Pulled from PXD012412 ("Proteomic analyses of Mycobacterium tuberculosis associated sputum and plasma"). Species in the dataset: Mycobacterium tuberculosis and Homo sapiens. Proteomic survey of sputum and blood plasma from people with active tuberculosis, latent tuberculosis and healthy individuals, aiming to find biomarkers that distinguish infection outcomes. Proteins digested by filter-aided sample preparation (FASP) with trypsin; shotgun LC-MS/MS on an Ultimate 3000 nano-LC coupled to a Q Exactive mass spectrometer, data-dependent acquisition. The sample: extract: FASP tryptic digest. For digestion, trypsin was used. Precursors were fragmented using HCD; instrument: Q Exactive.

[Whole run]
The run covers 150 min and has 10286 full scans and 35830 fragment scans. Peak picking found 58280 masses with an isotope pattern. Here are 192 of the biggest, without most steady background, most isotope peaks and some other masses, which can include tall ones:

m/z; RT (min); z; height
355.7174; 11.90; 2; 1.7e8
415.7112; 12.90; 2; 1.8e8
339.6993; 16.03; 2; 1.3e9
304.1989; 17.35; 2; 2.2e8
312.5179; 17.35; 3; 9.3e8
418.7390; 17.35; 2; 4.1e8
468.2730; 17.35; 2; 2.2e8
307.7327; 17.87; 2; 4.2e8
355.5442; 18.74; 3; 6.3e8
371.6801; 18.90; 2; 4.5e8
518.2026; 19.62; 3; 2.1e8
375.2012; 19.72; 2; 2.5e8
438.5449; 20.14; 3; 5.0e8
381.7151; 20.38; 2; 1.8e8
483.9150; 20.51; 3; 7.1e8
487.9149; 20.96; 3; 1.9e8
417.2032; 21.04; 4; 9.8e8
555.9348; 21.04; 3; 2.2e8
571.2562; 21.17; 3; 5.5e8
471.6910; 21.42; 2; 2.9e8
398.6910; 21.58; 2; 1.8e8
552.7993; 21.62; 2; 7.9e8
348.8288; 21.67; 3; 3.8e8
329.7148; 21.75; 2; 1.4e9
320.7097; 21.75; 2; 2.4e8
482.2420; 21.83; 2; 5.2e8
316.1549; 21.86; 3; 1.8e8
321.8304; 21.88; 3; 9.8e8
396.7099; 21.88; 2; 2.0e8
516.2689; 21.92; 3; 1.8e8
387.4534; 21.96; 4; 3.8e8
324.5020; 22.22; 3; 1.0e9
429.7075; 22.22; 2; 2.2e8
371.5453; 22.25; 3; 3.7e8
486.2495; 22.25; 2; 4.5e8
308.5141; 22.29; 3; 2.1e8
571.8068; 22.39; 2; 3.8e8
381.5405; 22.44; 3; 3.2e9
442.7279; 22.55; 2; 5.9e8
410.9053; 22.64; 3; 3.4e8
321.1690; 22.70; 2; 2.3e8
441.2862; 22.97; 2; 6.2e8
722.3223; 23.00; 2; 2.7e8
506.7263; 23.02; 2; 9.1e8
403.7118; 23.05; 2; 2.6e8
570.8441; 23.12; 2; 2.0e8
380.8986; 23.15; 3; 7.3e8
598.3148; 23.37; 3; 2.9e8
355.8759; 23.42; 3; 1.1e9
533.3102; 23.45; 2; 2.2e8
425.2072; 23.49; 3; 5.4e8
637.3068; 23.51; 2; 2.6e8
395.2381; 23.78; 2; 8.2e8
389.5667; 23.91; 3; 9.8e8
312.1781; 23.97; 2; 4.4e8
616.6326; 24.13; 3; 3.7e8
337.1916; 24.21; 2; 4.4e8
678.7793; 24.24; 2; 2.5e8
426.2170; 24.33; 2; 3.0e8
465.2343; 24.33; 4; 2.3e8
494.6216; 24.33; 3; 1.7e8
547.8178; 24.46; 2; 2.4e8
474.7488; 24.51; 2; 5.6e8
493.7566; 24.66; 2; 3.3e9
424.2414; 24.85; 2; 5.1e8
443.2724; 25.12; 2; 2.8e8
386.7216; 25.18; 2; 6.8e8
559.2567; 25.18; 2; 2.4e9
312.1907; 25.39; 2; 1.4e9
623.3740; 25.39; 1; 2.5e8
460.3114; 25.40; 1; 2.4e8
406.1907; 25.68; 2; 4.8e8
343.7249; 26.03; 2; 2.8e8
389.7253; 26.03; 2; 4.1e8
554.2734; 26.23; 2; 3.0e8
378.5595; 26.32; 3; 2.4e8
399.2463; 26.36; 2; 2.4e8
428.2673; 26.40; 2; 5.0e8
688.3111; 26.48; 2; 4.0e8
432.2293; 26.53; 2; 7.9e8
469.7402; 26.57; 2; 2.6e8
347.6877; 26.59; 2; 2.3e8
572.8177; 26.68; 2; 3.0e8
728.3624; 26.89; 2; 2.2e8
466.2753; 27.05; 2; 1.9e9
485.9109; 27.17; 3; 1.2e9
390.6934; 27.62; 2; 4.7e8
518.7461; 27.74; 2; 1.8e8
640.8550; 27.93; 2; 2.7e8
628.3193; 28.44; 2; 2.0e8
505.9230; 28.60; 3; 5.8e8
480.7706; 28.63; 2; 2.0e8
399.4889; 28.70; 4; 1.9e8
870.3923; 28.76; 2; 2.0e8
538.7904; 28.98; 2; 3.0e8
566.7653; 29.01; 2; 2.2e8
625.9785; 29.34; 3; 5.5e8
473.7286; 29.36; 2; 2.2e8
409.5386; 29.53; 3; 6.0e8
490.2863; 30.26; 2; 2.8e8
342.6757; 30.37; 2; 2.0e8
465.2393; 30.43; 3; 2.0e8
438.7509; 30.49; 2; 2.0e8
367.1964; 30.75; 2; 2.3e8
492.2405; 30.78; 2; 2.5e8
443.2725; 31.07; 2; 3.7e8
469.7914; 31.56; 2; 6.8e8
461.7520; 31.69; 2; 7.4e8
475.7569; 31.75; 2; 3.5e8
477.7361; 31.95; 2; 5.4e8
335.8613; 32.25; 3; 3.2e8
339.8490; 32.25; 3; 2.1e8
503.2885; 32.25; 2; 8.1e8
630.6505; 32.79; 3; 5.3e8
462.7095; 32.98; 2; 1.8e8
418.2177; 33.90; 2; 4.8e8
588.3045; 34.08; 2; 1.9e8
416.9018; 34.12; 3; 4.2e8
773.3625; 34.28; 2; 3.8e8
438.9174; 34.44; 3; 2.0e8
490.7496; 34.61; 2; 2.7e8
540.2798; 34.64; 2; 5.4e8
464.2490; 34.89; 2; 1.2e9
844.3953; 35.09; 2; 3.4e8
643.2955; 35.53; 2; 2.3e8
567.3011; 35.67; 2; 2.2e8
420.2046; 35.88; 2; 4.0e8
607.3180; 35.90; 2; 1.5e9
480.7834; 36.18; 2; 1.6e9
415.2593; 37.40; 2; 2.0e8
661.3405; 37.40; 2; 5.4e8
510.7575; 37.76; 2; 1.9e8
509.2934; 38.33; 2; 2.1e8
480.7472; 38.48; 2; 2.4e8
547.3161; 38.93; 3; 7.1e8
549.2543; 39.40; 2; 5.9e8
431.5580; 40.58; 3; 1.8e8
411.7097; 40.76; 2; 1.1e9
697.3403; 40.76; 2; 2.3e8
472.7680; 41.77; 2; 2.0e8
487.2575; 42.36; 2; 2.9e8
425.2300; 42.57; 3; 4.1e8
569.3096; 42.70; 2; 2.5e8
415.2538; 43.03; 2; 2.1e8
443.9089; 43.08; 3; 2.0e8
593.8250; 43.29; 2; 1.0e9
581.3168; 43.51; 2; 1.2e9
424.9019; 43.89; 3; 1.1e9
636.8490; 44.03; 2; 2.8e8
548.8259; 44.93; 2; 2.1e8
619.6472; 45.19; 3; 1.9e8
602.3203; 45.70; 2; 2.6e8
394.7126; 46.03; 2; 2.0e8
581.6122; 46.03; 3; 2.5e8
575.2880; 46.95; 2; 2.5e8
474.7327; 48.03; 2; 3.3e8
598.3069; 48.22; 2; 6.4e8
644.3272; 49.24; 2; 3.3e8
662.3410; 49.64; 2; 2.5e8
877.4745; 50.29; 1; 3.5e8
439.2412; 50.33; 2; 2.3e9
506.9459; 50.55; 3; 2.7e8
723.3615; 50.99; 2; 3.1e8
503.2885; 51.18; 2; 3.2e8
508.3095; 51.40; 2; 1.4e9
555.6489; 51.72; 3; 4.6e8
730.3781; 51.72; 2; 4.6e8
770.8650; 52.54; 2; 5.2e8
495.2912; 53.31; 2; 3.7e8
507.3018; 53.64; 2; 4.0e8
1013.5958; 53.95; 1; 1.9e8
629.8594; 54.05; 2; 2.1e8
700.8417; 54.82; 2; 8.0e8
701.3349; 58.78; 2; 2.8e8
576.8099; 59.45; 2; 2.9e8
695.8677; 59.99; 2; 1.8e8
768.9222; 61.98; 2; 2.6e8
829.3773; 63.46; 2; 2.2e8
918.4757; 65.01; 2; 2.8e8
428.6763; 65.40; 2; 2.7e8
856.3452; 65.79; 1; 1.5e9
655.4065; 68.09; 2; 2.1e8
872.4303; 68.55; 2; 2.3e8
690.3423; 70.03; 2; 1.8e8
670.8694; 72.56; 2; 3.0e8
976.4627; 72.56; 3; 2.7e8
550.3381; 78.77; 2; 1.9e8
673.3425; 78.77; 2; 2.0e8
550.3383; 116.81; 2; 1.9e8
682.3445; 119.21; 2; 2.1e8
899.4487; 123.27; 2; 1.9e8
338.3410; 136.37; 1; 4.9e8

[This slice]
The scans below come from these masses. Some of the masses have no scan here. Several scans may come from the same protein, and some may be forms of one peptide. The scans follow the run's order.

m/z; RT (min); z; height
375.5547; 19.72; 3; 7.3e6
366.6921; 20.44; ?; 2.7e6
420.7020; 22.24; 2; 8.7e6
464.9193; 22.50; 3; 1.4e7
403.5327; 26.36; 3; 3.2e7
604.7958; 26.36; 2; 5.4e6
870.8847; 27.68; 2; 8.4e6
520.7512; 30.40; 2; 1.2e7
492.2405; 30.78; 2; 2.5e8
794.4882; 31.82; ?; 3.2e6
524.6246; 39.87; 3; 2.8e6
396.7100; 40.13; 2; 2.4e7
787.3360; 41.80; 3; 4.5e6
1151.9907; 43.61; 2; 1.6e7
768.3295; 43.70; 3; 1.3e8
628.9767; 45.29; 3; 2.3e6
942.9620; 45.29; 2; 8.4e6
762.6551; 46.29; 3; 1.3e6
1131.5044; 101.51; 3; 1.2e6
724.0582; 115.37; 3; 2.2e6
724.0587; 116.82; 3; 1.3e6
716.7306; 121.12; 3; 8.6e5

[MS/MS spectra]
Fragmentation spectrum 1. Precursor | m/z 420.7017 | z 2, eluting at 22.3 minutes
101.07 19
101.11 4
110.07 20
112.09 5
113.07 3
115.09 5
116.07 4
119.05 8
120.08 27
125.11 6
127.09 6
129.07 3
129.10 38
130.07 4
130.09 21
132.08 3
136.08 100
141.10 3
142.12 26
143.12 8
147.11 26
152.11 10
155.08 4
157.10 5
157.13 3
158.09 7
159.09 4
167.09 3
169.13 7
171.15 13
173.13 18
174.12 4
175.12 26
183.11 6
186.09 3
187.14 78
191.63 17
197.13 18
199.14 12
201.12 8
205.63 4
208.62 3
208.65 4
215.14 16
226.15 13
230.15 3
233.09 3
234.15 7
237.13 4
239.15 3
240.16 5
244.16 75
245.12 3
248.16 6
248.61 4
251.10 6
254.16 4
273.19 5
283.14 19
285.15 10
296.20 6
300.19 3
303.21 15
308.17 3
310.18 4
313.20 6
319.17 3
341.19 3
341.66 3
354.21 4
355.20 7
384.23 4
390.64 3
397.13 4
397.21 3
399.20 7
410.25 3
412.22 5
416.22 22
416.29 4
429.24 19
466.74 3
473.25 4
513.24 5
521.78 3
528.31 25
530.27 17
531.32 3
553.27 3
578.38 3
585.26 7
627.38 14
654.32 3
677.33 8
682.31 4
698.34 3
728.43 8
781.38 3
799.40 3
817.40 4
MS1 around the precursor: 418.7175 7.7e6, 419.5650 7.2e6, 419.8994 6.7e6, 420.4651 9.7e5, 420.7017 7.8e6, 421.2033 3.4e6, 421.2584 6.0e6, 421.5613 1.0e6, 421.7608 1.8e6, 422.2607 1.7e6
Peak identities: 175.12 is y1, 319.17 is y3, 416.22 is y4, 208.62 is y4++, 530.27 is y5, 677.33 is y6, 158.09 is y1-NH3, 245.12 is y2-NH3, 399.20 is y4-NH3, 513.24 is y5-NH3, 283.14 is a2, 112.09 is immonium R-NH3, 120.08 is immonium F, 136.08 is immonium Y
Ranking:
* YFNPGSR (prob. 0.85)

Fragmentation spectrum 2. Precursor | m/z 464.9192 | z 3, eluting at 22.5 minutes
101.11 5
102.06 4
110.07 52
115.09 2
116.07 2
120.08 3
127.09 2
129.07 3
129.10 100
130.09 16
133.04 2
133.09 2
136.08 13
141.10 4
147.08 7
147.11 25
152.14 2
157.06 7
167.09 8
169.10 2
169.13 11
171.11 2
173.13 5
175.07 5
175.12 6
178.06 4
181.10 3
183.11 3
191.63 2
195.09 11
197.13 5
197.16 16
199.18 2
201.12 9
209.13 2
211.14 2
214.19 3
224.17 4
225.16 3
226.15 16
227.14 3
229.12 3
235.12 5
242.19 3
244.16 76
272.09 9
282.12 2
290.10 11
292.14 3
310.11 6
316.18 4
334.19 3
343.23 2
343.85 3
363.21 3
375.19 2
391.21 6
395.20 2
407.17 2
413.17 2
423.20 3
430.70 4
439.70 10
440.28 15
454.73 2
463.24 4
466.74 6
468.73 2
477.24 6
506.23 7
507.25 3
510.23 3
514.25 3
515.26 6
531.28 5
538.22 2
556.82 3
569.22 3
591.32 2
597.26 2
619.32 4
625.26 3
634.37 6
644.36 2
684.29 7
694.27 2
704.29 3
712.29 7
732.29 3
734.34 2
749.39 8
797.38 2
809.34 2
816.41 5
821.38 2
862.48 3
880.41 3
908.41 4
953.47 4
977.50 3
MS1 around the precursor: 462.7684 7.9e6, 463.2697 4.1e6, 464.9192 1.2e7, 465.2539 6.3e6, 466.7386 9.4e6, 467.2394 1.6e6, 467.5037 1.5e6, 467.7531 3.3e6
Peak identities: 147.11 is y1, 244.16 is y2, 343.23 is y3, 440.28 is y4, 634.37 is y6, 749.39 is y7, 862.48 is y8, 977.50 is y9, 242.19 is b2, 531.28 is b5, 644.36 is b6, 816.41 is b8, 953.47 is b9, 477.24 is b9++, 129.10 is y1-H2O, 130.09 is y1-NH3, 226.15 is y2-H2O, 227.14 is y2-NH3, 224.17 is b2-H2O, 225.16 is b2-NH3, 514.25 is b5-NH3, 468.73 is b9-NH3++, 101.11 is a1, 214.19 is a2, 272.09 is int. SSD-H2O, 290.10 is int. SSD, 292.14 is int. GHP, 310.11 is int. DGH, 334.19 is int. HPV, 391.21 is int. GHPV, 407.17 is int. DGHP, 423.20 is int. LDGH, 110.07 is immonium H
Ranking:
* KISSDLDGHPVPK (prob. 0.99)

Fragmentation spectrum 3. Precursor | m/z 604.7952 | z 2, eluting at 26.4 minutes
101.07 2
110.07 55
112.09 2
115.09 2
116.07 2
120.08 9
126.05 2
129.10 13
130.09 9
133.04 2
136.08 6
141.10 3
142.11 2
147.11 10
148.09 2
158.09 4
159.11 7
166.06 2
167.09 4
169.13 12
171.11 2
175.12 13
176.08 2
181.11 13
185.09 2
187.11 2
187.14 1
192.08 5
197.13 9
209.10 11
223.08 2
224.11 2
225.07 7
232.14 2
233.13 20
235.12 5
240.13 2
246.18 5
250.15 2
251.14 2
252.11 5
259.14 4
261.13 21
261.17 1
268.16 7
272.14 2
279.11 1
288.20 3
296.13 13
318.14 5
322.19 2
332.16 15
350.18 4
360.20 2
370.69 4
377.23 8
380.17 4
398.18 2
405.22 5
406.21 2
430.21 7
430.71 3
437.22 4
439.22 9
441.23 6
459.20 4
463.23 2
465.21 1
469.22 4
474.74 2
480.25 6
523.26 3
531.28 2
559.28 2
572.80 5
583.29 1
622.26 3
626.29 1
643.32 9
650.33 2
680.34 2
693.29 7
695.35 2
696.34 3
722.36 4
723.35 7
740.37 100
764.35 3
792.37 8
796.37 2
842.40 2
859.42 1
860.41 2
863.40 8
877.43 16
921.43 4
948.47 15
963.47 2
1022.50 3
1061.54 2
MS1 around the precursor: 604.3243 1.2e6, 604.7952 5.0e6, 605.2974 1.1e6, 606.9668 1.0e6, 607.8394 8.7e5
Peak identities: 175.12 is y1, 480.25 is y4, 643.32 is y5, 740.37 is y6, 370.69 is y6++, 877.43 is y7, 439.22 is y7++, 948.47 is y8, 474.74 is y8++, 1061.54 is y9, 531.28 is y9++, 261.13 is b2, 332.16 is b3, 469.22 is b4, 158.09 is y1-NH3, 259.14 is y2-NH3, 405.22 is y3-H2O, 463.23 is y4-NH3, 626.29 is y5-NH3, 722.36 is y6-H2O, 723.35 is y6-NH3, 859.42 is y7-H2O, 430.21 is y7-H2O++, 197.13 is b2-CH4SO, 268.16 is b3-CH4SO, 233.13 is a2, 441.23 is a4, 572.80 is p-CH4SO++, 181.11 is int. AH-CO, 209.10 is int. AH, 235.12 is int. HP, 318.14 is int. PYG, 322.19 is int. LAH, 465.21 is int. PYGF, 110.07 is immonium H, 112.09 is immonium R-NH3, 120.08 is immonium F, 136.08 is immonium Y
Ranking:
* M[Oxidation]LAHPYGFTR (prob. 0.99)

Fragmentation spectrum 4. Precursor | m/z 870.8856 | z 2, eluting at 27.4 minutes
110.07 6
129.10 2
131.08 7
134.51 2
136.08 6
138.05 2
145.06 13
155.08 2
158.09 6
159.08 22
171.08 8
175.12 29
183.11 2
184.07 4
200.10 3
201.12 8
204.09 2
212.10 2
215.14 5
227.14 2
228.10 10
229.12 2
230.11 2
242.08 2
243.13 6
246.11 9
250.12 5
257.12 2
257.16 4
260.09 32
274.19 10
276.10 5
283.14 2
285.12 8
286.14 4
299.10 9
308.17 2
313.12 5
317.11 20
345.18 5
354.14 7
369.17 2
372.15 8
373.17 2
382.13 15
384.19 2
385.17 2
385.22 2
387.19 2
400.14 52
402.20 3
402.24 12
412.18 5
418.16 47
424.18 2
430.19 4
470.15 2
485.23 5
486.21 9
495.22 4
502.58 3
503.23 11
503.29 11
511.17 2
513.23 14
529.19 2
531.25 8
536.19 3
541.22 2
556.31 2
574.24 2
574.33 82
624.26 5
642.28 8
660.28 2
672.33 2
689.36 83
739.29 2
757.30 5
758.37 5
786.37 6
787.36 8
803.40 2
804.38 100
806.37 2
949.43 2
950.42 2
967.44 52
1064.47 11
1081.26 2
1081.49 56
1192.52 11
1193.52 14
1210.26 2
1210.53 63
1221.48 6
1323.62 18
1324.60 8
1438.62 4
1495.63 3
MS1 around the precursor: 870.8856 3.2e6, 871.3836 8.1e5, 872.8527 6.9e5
Peak identities: 175.12 is y1, 274.19 is y2, 402.24 is y3, 503.29 is y4, 574.33 is y5, 689.36 is y6, 804.38 is y7, 967.44 is y8, 1081.49 is y9, 1210.53 is y10, 1323.62 is y11, 159.08 is b2, 246.11 is b3, 418.16 is b5, 660.28 is b7, 158.09 is y1-NH3, 257.16 is y2-NH3, 385.22 is y3-NH3, 672.33 is y6-NH3, 786.37 is y7-H2O, 787.36 is y7-NH3, 949.43 is y8-H2O, 950.42 is y8-NH3, 1064.47 is y9-NH3, 1192.52 is y10-H2O, 228.10 is b3-H2O, 285.12 is b4-H2O, 400.14 is b5-H2O, 513.23 is b6-H2O, 642.28 is b7-H2O, 757.30 is b8-NH3, 131.08 is a2, 145.06 is int. GS, 201.12 is int. DI-CO, 212.10 is int. TQ-H2O, 215.14 is int. IE-CO, 229.12 is int. DI, 230.11 is int. TQ, 242.08 is int. SGD-H2O, 243.13 is int. IE, 260.09 is int. SGD, 286.14 is int. GDI, 317.11 is int. GSGD, 373.17 is int. SGDI, 136.08 is immonium Y, 1193.52 is y10-H2O 13C
Ranking:
* TGSGDIENYN[Deamidated]DATQVR (prob. 0.99)

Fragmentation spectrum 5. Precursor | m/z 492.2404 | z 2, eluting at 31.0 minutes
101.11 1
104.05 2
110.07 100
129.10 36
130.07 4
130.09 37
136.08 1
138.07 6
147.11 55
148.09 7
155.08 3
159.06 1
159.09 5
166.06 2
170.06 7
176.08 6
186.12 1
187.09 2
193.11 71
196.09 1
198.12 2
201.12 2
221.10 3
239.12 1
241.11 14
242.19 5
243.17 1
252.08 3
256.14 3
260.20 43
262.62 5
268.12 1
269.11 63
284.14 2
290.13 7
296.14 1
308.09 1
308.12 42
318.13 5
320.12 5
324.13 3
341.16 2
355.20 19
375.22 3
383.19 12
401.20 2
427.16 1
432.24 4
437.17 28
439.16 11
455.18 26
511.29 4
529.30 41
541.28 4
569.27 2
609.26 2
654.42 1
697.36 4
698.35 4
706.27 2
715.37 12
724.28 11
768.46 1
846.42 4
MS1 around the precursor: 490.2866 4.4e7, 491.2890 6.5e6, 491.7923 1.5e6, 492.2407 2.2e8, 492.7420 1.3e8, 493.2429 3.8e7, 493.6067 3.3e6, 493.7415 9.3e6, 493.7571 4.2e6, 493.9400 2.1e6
Peak identities: 147.11 is y1, 260.20 is y2, 375.22 is y3, 432.24 is y4, 529.30 is y5, 715.37 is y6, 846.42 is y7, 269.11 is b2, 455.18 is b3, 609.26 is b5, 724.28 is b6, 129.10 is y1-H2O, 130.09 is y1-NH3, 242.19 is y2-H2O, 243.17 is y2-NH3, 511.29 is y5-H2O, 256.14 is y5-H2O++, 697.36 is y6-H2O, 698.35 is y6-NH3, 437.17 is b3-H2O, 706.27 is b6-H2O, 241.11 is a2, 155.08 is int. PG, 284.14 is int. WP, 290.13 is int. MW-CO, 318.13 is int. MW, 341.16 is int. WPG, 383.19 is int. PGDI, 101.11 is immonium K, 104.05 is immonium M, 110.07 is immonium H, 159.09 is immonium W
Ranking:
* HMWPGDIK (prob. 0.99)

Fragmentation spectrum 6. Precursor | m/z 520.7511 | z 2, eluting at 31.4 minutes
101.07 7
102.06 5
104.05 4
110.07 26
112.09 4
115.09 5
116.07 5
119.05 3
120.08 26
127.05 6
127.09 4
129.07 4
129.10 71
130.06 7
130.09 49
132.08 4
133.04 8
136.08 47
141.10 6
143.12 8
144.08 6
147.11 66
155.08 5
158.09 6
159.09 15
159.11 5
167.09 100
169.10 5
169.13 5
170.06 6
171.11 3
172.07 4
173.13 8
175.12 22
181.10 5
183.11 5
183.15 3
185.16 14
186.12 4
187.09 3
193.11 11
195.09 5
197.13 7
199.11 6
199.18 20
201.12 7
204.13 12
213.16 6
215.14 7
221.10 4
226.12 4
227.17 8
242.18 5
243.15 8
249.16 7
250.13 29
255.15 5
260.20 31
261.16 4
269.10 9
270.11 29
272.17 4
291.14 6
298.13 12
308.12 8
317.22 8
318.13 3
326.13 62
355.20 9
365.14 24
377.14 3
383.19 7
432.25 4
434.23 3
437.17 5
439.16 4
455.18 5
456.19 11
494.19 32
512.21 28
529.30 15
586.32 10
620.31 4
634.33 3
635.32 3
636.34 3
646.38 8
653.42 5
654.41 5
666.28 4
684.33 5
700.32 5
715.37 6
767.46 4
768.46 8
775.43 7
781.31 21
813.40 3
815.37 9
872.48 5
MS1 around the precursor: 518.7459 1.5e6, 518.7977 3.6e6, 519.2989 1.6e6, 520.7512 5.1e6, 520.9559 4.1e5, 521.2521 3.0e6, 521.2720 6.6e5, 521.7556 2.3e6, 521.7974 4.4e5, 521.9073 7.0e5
Compared with scan 5, the neutral mass is about 57.02 Da heavier. The peaks in common include scan 5's y1, y2, y4, y5 and y6. Shifted by that mass: that scan's b2 to 326.13, b3 to 512.21, b5 to 666.28, b6 to 781.31.
Peak identities: 147.11 is y1, 260.20 is y2, 432.25 is y4, 529.30 is y5, 715.37 is y6, 326.13 is b2, 512.21 is b3, 666.28 is b5, 781.31 is b6, 129.10 is y1-H2O, 130.09 is y1-NH3, 242.18 is y2-H2O, 308.12 is b2-H2O, 494.19 is b3-H2O, 167.09 is a1, 298.13 is a2, 127.09 is int. PG-CO, 155.08 is int. PG, 270.11 is int. PGD, 318.13 is int. MW, 383.19 is int. PGDI, 456.19 is int. WPGD, 104.05 is immonium M, 110.07 is immonium H, 159.09 is immonium W
Ranking:
* H[Carbamidomethyl]MWPGDIK (prob. 0.55)
* [Carbamidomethyl]-HMWPGDIK (prob. 0.30)
Too few site-determining ions to place the modification firmly.

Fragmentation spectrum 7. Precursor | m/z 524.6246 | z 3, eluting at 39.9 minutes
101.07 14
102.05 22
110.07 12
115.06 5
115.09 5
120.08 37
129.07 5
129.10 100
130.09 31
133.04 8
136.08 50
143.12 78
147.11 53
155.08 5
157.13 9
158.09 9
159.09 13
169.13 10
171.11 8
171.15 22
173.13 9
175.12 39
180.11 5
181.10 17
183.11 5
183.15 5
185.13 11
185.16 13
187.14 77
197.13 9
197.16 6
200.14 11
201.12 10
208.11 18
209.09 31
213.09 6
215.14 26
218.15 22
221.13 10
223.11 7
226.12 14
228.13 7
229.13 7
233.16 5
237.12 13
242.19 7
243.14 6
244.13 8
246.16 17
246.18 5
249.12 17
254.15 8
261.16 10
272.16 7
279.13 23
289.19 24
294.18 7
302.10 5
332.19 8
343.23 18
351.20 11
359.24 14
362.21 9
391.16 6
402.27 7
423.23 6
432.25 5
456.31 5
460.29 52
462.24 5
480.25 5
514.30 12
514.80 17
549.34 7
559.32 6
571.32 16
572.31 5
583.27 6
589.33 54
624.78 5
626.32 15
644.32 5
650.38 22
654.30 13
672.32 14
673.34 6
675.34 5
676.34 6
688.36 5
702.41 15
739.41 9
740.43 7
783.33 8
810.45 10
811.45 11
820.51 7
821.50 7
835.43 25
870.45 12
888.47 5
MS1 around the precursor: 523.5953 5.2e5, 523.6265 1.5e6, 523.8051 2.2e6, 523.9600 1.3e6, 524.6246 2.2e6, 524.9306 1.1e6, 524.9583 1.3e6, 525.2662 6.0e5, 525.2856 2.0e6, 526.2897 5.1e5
Peak identities: 175.12 is y1, 246.16 is y2, 359.24 is y3, 460.29 is y4, 589.33 is y5, 702.41 is y6, 888.47 is y8, 870.45 is b8, 158.09 is y1-NH3, 229.13 is y2-NH3, 571.32 is y5-H2O, 362.21 is b7-H2O++, 171.15 is a2, 102.05 is immonium E
Ranking:
* VVKLEN[Deamidated]GEIETIAR (prob. 0.85)

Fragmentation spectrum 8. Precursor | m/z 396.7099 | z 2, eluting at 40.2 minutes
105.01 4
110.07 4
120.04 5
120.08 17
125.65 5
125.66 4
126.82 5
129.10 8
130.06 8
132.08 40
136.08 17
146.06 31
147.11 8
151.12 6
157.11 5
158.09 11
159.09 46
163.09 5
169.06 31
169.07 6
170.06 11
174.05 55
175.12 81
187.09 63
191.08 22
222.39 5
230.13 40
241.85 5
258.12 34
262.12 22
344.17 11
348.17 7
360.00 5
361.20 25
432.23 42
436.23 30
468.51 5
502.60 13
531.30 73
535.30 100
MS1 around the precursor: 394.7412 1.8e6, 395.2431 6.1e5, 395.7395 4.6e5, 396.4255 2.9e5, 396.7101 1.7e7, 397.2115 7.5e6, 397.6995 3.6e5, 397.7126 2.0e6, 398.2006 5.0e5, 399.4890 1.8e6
Peak identities: no ion series assigned
Ranking: no confident match

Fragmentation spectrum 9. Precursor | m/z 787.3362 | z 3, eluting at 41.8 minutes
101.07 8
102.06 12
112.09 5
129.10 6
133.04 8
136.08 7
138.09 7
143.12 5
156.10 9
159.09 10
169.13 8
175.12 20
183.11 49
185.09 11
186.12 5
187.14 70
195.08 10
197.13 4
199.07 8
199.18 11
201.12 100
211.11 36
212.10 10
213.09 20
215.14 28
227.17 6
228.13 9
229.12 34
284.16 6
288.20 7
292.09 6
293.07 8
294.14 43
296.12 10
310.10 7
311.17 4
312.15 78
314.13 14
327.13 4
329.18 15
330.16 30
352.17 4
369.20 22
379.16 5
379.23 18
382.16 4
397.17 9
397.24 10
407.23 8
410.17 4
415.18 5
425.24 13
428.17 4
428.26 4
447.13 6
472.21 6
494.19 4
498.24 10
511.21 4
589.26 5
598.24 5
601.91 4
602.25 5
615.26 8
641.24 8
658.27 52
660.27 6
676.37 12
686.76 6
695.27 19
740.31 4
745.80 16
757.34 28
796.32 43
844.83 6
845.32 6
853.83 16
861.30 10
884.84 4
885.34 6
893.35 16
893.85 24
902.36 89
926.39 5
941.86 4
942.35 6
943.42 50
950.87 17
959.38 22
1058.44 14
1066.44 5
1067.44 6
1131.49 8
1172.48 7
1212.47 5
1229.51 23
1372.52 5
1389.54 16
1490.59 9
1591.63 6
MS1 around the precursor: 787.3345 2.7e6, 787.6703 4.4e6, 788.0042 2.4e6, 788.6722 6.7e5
Peak identities: 175.12 is y1, 369.20 is y2, 498.24 is y3, 658.27 is y4, 757.34 is y5, 943.42 is y6, 472.21 is y6++, 1058.44 is y7, 1172.48 is y8, 1229.51 is y9, 615.26 is y9++, 1389.54 is y10, 695.27 is y10++, 1490.59 is y11, 745.80 is y11++, 1591.63 is y12, 796.32 is y12++, 853.83 is y13++, 902.36 is y14++, 959.38 is y15++, 1066.44 is y17++, 229.12 is b2, 330.16 is b3, 1131.49 is b10, 352.17 is y2-NH3, 641.24 is y4-NH3, 740.31 is y5-NH3, 926.39 is y6-NH3, 1212.47 is y9-NH3, 1372.52 is y10-NH3, 686.76 is y10-NH3++, 844.83 is y13-H2O++, 845.32 is y13-NH3++, 893.35 is y14-H2O++, 893.85 is y14-NH3++, 950.87 is y15-NH3++, 211.11 is b2-H2O, 312.15 is b3-H2O, 425.24 is b4-H2O, 102.06 is a1, 201.12 is a2, 185.09 is int. PD-CO, 187.14 is int. TI-CO, 197.13 is int. TI-H2O, 212.10 is int. NP, 213.09 is int. PD, 215.14 is int. TI, 228.13 is int. IN, 296.12 is int. PDT-H2O, 311.17 is int. TIN-H2O, 314.13 is int. PDT, 327.13 is int. NPD, 329.18 is int. TIN, 415.18 is int. PDTT, 428.17 is int. NPDT, 447.13 is int. C[Carbamidomethyl]GND, 112.09 is immonium R-NH3, 133.04 is immonium C(cam), 159.09 is immonium W
Ranking:
* EVTINPDTTC[Carbamidomethyl]GNDWVC[Carbamidomethyl]EH[Carbamidomethyl]R (prob. 0.90)

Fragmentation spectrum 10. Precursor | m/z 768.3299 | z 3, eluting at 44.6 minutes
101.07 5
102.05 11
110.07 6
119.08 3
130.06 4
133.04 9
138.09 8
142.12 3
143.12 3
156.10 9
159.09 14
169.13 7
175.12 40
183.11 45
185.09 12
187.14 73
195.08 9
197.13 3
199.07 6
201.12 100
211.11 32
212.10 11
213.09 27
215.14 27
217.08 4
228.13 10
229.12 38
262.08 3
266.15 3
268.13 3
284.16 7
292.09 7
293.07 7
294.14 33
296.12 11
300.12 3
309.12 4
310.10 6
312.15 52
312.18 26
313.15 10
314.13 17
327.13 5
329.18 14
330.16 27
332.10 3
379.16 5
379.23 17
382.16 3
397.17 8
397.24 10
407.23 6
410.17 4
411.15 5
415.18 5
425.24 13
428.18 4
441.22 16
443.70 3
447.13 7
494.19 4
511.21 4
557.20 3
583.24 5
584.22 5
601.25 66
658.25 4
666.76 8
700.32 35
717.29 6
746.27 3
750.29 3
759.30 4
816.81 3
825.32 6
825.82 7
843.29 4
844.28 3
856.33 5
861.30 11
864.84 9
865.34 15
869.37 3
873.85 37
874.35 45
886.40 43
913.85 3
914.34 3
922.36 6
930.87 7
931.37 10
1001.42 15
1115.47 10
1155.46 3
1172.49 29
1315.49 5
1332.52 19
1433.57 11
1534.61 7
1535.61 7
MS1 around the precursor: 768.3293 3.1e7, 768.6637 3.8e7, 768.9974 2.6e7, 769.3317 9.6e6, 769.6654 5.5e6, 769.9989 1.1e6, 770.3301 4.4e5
Compared with scan 9, this peptide measures about 57.02 Da lighter. Recurring here: scan 9's b2, b3 and y1. Moved by the same mass: scan 9's y2 to 312.18, y3 to 441.22, y4 to 601.25, y5 to 700.32, y6 to 886.40.
Peak identities: 175.12 is y1, 312.18 is y2, 441.22 is y3, 601.25 is y4, 700.32 is y5, 886.40 is y6, 443.70 is y6++, 1001.42 is y7, 1115.47 is y8, 1172.49 is y9, 1332.52 is y10, 666.76 is y10++, 1433.57 is y11, 717.29 is y11++, 1534.61 is y12, 825.32 is y13++, 873.85 is y14++, 930.87 is y15++, 229.12 is b2, 330.16 is b3, 583.24 is y4-H2O, 584.22 is y4-NH3, 869.37 is y6-NH3, 1155.46 is y9-NH3, 1315.49 is y10-NH3, 658.25 is y10-NH3++, 759.30 is y12-NH3++, 816.81 is y13-NH3++, 864.84 is y14-H2O++, 865.34 is y14-NH3++, 922.36 is y15-NH3++, 211.11 is b2-H2O, 312.15 is b3-H2O, 425.24 is b4-H2O, 102.05 is a1, 201.12 is a2, 185.09 is int. PD-CO, 187.14 is int. TI-CO, 197.13 is int. TI-H2O, 199.07 is int. DT-H2O, 212.10 is int. NP, 213.09 is int. PD, 215.14 is int. TI, 217.08 is int. DT, 228.13 is int. IN, 262.08 is int. TC[Carbamidomethyl], 296.12 is int. PDT-H2O, 314.13 is int. PDT, 327.13 is int. NPD, 329.18 is int. TIN, 332.10 is int. C[Carbamidomethyl]GN, 415.18 is int. PDTT, 428.18 is int. NPDT, 447.13 is int. C[Carbamidomethyl]GND, 110.07 is immonium H, 133.04 is immonium C(cam), 159.09 is immonium W, 825.82 is y13++ 13C, 874.35 is y14++ 13C, 931.37 is y15++ 13C, 1535.61 is y12 13C
Ranking:
* EVTINPDTTC[Carbamidomethyl]GNDWVC[Carbamidomethyl]EHR (prob. 0.99)

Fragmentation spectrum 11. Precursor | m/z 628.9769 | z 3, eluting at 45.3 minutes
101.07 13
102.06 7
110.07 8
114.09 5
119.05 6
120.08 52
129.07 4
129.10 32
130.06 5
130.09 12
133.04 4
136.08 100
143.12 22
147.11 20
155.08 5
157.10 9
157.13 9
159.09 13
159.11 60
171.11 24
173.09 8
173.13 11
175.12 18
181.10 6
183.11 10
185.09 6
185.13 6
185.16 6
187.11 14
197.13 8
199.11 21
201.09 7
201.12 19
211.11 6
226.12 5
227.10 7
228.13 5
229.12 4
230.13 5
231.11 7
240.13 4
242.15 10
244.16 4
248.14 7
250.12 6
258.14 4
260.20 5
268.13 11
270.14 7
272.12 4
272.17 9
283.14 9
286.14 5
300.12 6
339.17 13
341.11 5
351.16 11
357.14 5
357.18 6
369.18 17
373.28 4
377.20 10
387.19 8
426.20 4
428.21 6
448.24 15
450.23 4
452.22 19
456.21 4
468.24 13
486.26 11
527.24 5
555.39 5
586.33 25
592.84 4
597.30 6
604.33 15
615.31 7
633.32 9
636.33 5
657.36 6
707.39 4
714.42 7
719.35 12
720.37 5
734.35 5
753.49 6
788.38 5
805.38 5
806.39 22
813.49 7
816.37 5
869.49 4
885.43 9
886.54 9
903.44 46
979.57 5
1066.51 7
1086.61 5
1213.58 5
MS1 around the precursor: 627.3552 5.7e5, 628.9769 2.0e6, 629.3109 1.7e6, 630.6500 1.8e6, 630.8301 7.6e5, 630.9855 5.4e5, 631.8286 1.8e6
Peak identities: 147.11 is y1, 377.20 is y3, 448.24 is y4, 604.33 is y6, 719.35 is y7, 806.39 is y8, 903.44 is y9, 452.22 is y9++, 1066.51 is y10, 1213.58 is y11, 187.11 is b2, 129.10 is y1-H2O, 130.09 is y1-NH3, 258.14 is y2-H2O, 788.38 is y8-H2O, 885.43 is y9-H2O, 159.11 is a2, 143.12 is int. VA-CO, 155.08 is int. AT-H2O, 157.10 is int. GV, 171.11 is int. VA, 173.09 is int. AT, 173.13 is int. TV-CO, 181.10 is int. PT-H2O, 183.11 is int. TV-H2O, 185.09 is int. PS, 197.13 is int. VP, 199.11 is int. PT, 201.12 is int. TV, 228.13 is int. GVA, 268.13 is int. PTS-H2O, 272.12 is int. DGV, 286.14 is int. PTS, 300.12 is int. PSD, 357.14 is int. PSDG, 387.19 is int. PTST, 456.21 is int. PSDGV, 486.26 is int. PTSTV, 527.24 is int. PSDGVA, 633.32 is int. PTSTVF, 102.06 is immonium E, 120.08 is immonium F, 136.08 is immonium Y
Ranking:
* SVPTSTVFYPSDGVATEK (prob. 0.98)

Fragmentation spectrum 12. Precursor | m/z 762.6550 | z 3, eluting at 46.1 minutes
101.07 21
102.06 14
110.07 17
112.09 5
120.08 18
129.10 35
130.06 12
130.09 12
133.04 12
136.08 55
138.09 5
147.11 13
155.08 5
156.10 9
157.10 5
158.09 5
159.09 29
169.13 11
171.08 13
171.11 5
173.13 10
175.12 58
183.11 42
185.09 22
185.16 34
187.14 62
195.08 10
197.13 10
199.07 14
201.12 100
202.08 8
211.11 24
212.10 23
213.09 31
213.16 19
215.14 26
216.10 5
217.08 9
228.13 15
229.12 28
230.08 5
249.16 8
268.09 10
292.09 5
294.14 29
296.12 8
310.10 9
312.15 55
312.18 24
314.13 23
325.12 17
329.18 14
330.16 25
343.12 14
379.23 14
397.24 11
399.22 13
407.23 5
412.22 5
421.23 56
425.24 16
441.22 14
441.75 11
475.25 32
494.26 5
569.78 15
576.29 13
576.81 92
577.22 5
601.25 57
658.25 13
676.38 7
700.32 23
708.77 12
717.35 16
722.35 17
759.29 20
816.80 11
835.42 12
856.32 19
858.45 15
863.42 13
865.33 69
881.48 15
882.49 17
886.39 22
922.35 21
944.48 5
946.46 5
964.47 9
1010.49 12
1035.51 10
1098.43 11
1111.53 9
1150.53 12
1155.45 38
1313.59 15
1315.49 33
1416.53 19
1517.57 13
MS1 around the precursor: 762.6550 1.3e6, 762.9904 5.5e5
Relative to scan 10, the neutral mass is about 17.02 Da lighter. The peaks in common include scan 10's b2, b3, y1, y2, y3, y4, y5 and y6. Moved by the same mass, divided by the ion's charge: that scan's y8 to 1098.43, y9 to 1155.45, y10 to 1315.49, y10++ to 658.25, y11 to 1416.53.
Peak identities: 175.12 is y1, 312.18 is y2, 441.22 is y3, 601.25 is y4, 700.32 is y5, 886.39 is y6, 1098.43 is y8, 1155.45 is y9, 1315.49 is y10, 658.25 is y10++, 1416.53 is y11, 708.77 is y11++, 1517.57 is y12, 759.29 is y12++, 816.80 is y13++, 865.33 is y14++, 922.35 is y15++, 229.12 is b2, 330.16 is b3, 158.09 is y1-NH3, 856.32 is y14-H2O++, 211.11 is b2-H2O, 312.15 is b3-H2O, 425.24 is b4-H2O, 102.06 is a1, 201.12 is a2, 296.12 is int. PDT-H2O, 314.13 is int. PDT, 329.18 is int. TIN, 110.07 is immonium H, 112.09 is immonium R-NH3, 133.04 is immonium C(cam), 159.09 is immonium W
Ranking:
* EVTINPDTTC[Carbamidomethyl]GN[Ammonia-loss]DWVC[Carbamidomethyl]EHR (prob. 0.70)

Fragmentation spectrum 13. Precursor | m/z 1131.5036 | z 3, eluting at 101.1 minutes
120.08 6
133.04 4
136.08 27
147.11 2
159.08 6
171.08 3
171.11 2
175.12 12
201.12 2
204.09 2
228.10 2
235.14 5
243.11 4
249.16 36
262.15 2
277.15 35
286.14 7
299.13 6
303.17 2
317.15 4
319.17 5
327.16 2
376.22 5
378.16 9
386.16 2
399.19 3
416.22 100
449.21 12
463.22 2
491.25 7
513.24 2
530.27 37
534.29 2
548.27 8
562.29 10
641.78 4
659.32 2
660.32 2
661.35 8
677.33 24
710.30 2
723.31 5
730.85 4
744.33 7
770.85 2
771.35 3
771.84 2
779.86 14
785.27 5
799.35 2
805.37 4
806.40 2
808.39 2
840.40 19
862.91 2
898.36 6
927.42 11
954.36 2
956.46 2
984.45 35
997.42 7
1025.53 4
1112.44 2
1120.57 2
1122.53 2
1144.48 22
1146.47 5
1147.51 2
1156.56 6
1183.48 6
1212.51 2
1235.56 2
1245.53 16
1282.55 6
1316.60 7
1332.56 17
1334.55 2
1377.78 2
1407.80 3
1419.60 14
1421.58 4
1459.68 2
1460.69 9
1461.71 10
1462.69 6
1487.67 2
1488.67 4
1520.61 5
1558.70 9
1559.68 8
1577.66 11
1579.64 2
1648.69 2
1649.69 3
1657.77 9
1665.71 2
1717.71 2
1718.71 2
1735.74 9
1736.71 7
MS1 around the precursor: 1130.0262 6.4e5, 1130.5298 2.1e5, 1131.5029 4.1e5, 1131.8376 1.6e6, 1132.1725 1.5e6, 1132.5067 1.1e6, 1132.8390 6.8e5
Relative to scan 1, this peptide measures about 2552.10 Da heavier. The peaks in common include that scan's y1, y3, y4, y5 and y6.
Peak identities: 175.12 is y1, 262.15 is y2, 319.17 is y3, 416.22 is y4, 530.27 is y5, 677.33 is y6, 840.40 is y7, 927.42 is y8, 984.45 is y9, 1144.48 is y10, 1245.53 is y11, 1332.56 is y12, 1419.60 is y13, 710.30 is y13++, 1577.66 is y15, 1648.69 is y16, 1735.74 is y17, 277.15 is b2, 376.22 is b3, 491.25 is b4, 562.29 is b5, 661.35 is b6, 1025.53 is b9, 1156.56 is b10, 1316.60 is b11, 1487.67 is b13, 744.33 is b13++, 1558.70 is b14, 779.86 is b14++, 1657.77 is b15, 399.19 is y4-NH3, 513.24 is y5-NH3, 659.32 is y6-H2O, 660.32 is y6-NH3, 1559.68 is y15-H2O, 1717.71 is y17-H2O, 1718.71 is y17-NH3, 770.85 is b14-H2O++, 771.35 is b14-NH3++, 249.16 is a2, 534.29 is a5, 1459.68 is a13, 159.08 is int. SA, 171.11 is int. AV, 243.11 is int. GNA, 286.14 is int. VDA, 317.15 is int. SAGT, 378.16 is int. YVD, 120.08 is immonium F, 133.04 is immonium C(cam), 136.08 is immonium Y, 1488.67 is b13 13C, 1649.69 is y16 13C
Ranking:
* IYVDAVINHMC[Carbamidomethyl]GNAVSAGTSSTC[Carbamidomethyl]GSYFNPGSR (prob. 0.99)

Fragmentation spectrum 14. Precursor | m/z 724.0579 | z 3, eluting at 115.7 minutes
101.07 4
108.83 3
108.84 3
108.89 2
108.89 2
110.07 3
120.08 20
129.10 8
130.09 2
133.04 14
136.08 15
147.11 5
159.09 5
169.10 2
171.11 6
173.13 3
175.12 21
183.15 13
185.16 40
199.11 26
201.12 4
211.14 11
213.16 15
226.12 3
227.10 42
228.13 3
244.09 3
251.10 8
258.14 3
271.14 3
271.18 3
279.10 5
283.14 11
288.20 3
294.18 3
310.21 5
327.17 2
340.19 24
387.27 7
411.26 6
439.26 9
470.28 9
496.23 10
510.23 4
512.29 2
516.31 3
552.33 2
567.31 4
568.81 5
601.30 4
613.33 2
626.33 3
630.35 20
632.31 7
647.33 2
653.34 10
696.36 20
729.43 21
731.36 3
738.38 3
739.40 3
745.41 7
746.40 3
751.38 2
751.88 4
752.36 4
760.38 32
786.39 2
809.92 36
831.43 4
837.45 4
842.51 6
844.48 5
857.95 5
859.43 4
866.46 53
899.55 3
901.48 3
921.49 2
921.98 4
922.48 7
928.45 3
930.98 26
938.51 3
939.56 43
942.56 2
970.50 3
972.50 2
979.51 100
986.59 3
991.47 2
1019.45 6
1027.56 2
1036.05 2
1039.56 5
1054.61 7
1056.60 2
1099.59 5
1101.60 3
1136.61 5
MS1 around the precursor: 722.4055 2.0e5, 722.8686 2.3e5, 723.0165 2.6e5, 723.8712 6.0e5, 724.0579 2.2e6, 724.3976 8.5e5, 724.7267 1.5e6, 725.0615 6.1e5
Peak identities: no ion series assigned
Ranking: unassigned

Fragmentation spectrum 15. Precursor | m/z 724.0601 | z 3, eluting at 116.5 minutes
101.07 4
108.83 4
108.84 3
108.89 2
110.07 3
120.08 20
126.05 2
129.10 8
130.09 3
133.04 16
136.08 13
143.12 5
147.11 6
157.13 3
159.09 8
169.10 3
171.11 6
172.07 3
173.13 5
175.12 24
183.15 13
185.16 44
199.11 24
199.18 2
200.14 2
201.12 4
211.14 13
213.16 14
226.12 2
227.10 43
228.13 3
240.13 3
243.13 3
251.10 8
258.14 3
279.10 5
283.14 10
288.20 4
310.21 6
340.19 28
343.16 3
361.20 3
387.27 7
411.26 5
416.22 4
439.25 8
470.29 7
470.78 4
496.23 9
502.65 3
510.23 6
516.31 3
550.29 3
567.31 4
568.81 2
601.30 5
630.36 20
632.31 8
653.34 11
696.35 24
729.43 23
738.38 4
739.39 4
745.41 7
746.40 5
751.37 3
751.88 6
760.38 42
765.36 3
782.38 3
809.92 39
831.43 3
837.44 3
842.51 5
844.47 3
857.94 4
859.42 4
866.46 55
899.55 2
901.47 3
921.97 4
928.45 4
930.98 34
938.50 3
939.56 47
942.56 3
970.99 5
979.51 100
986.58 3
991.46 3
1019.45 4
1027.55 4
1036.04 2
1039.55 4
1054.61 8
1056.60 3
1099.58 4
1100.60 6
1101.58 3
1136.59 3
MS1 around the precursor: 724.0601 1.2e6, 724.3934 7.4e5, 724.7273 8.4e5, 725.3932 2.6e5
Peak identities: no ion series assigned
Ranking: no confident match

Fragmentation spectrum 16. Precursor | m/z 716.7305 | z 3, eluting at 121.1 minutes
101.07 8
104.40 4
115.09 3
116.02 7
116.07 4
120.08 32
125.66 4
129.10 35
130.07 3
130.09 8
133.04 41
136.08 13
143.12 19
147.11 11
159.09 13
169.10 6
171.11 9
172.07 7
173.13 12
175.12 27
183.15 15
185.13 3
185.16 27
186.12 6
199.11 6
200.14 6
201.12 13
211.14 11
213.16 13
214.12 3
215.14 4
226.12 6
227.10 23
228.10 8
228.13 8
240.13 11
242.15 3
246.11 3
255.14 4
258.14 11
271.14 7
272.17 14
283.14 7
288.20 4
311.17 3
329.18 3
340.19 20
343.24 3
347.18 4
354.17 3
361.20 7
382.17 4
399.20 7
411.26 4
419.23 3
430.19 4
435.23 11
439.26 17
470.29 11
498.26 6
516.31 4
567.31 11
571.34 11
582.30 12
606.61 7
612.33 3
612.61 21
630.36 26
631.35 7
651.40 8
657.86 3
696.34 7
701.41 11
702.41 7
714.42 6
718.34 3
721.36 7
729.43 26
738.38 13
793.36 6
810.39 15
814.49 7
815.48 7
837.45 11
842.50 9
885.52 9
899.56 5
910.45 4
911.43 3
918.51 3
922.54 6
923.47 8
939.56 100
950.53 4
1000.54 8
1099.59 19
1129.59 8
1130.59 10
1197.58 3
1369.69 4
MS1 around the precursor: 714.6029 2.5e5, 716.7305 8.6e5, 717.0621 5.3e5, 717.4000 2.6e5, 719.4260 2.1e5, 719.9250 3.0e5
Peak identities: 175.12 is y1, 288.20 is y2, 516.31 is y4, 630.36 is y5, 729.43 is y6, 842.50 is y7, 939.56 is y8, 470.29 is y8++, 1099.59 is y9, 213.16 is b2, 439.26 is b4, 651.40 is b6, 950.53 is b9, 922.54 is y8-NH3, 185.16 is a2, 411.26 is a4, 271.14 is int. GNV, 340.19 is int. LPE, 399.20 is int. VQGN, 567.31 is int. PELVQ, 101.07 is immonium Q, 133.04 is immonium C(cam)
Ranking:
* VLPELVQGNVC[Carbamidomethyl]PLVNEVLR (prob. 0.99)

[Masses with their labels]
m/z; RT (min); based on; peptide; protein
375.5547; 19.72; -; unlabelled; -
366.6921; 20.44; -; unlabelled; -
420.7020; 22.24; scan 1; YFNPGSR; AMY1A (or a close relative)
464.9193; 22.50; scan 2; KISSDLDGHPVPK; TKT
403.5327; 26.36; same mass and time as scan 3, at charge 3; M[Oxidation]LAHPYGFTR; AMY1A (or a close relative)
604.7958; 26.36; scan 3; M[Oxidation]LAHPYGFTR; AMY1A (or a close relative)
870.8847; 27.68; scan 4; TGSGDIENYN[Deamidated]DATQVR; AMY1A (or a close relative)
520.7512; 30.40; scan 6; H[Carbamidomethyl]MWPGDIK (site uncertain); AMY1A (or a close relative)
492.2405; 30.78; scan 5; HMWPGDIK; AMY1A (or a close relative)
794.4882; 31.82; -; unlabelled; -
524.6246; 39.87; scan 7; VVKLEN[Deamidated]GEIETIAR; APMAP
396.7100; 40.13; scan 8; unlabelled; -
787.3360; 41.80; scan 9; EVTINPDTTC[Carbamidomethyl]GNDWVC[Carbamidomethyl]EH[Carbamidomethyl]R; AMY1A (or a close relative)
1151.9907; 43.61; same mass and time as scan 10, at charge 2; EVTINPDTTC[Carbamidomethyl]GNDWVC[Carbamidomethyl]EHR; AMY1A (or a close relative)
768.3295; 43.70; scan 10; EVTINPDTTC[Carbamidomethyl]GNDWVC[Carbamidomethyl]EHR; AMY1A (or a close relative)
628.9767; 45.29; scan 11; SVPTSTVFYPSDGVATEK; TKT
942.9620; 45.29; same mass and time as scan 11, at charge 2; SVPTSTVFYPSDGVATEK; TKT
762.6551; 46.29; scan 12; EVTINPDTTC[Carbamidomethyl]GN[Ammonia-loss]DWVC[Carbamidomethyl]EHR (uncertain); AMY1A (or a close relative), if the peptide is right
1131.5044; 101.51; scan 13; IYVDAVINHMC[Carbamidomethyl]GNAVSAGTSSTC[Carbamidomethyl]GSYFNPGSR; AMY1A (or a close relative)
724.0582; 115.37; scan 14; unlabelled; -
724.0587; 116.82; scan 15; unlabelled; -
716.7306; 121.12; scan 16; VLPELVQGNVC[Carbamidomethyl]PLVNEVLR; BPIFA1

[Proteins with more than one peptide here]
- Scans 1, 3, 4, 5, 6, 9, 10 and 13: 6 peptides of Alpha-amylase 1A (AMY1A, P0DUB6). These scans cover residues 108-139, 158-173, 216-223, 343-352 and 384-402 of its 511 residues. Each could also come from a close relative. Scan 12 may belong here too.
- Scans 2 and 11: 2 peptides of Transketolase (TKT, P29401). These scans cover residues 102-114 and 439-456 of its 623 residues.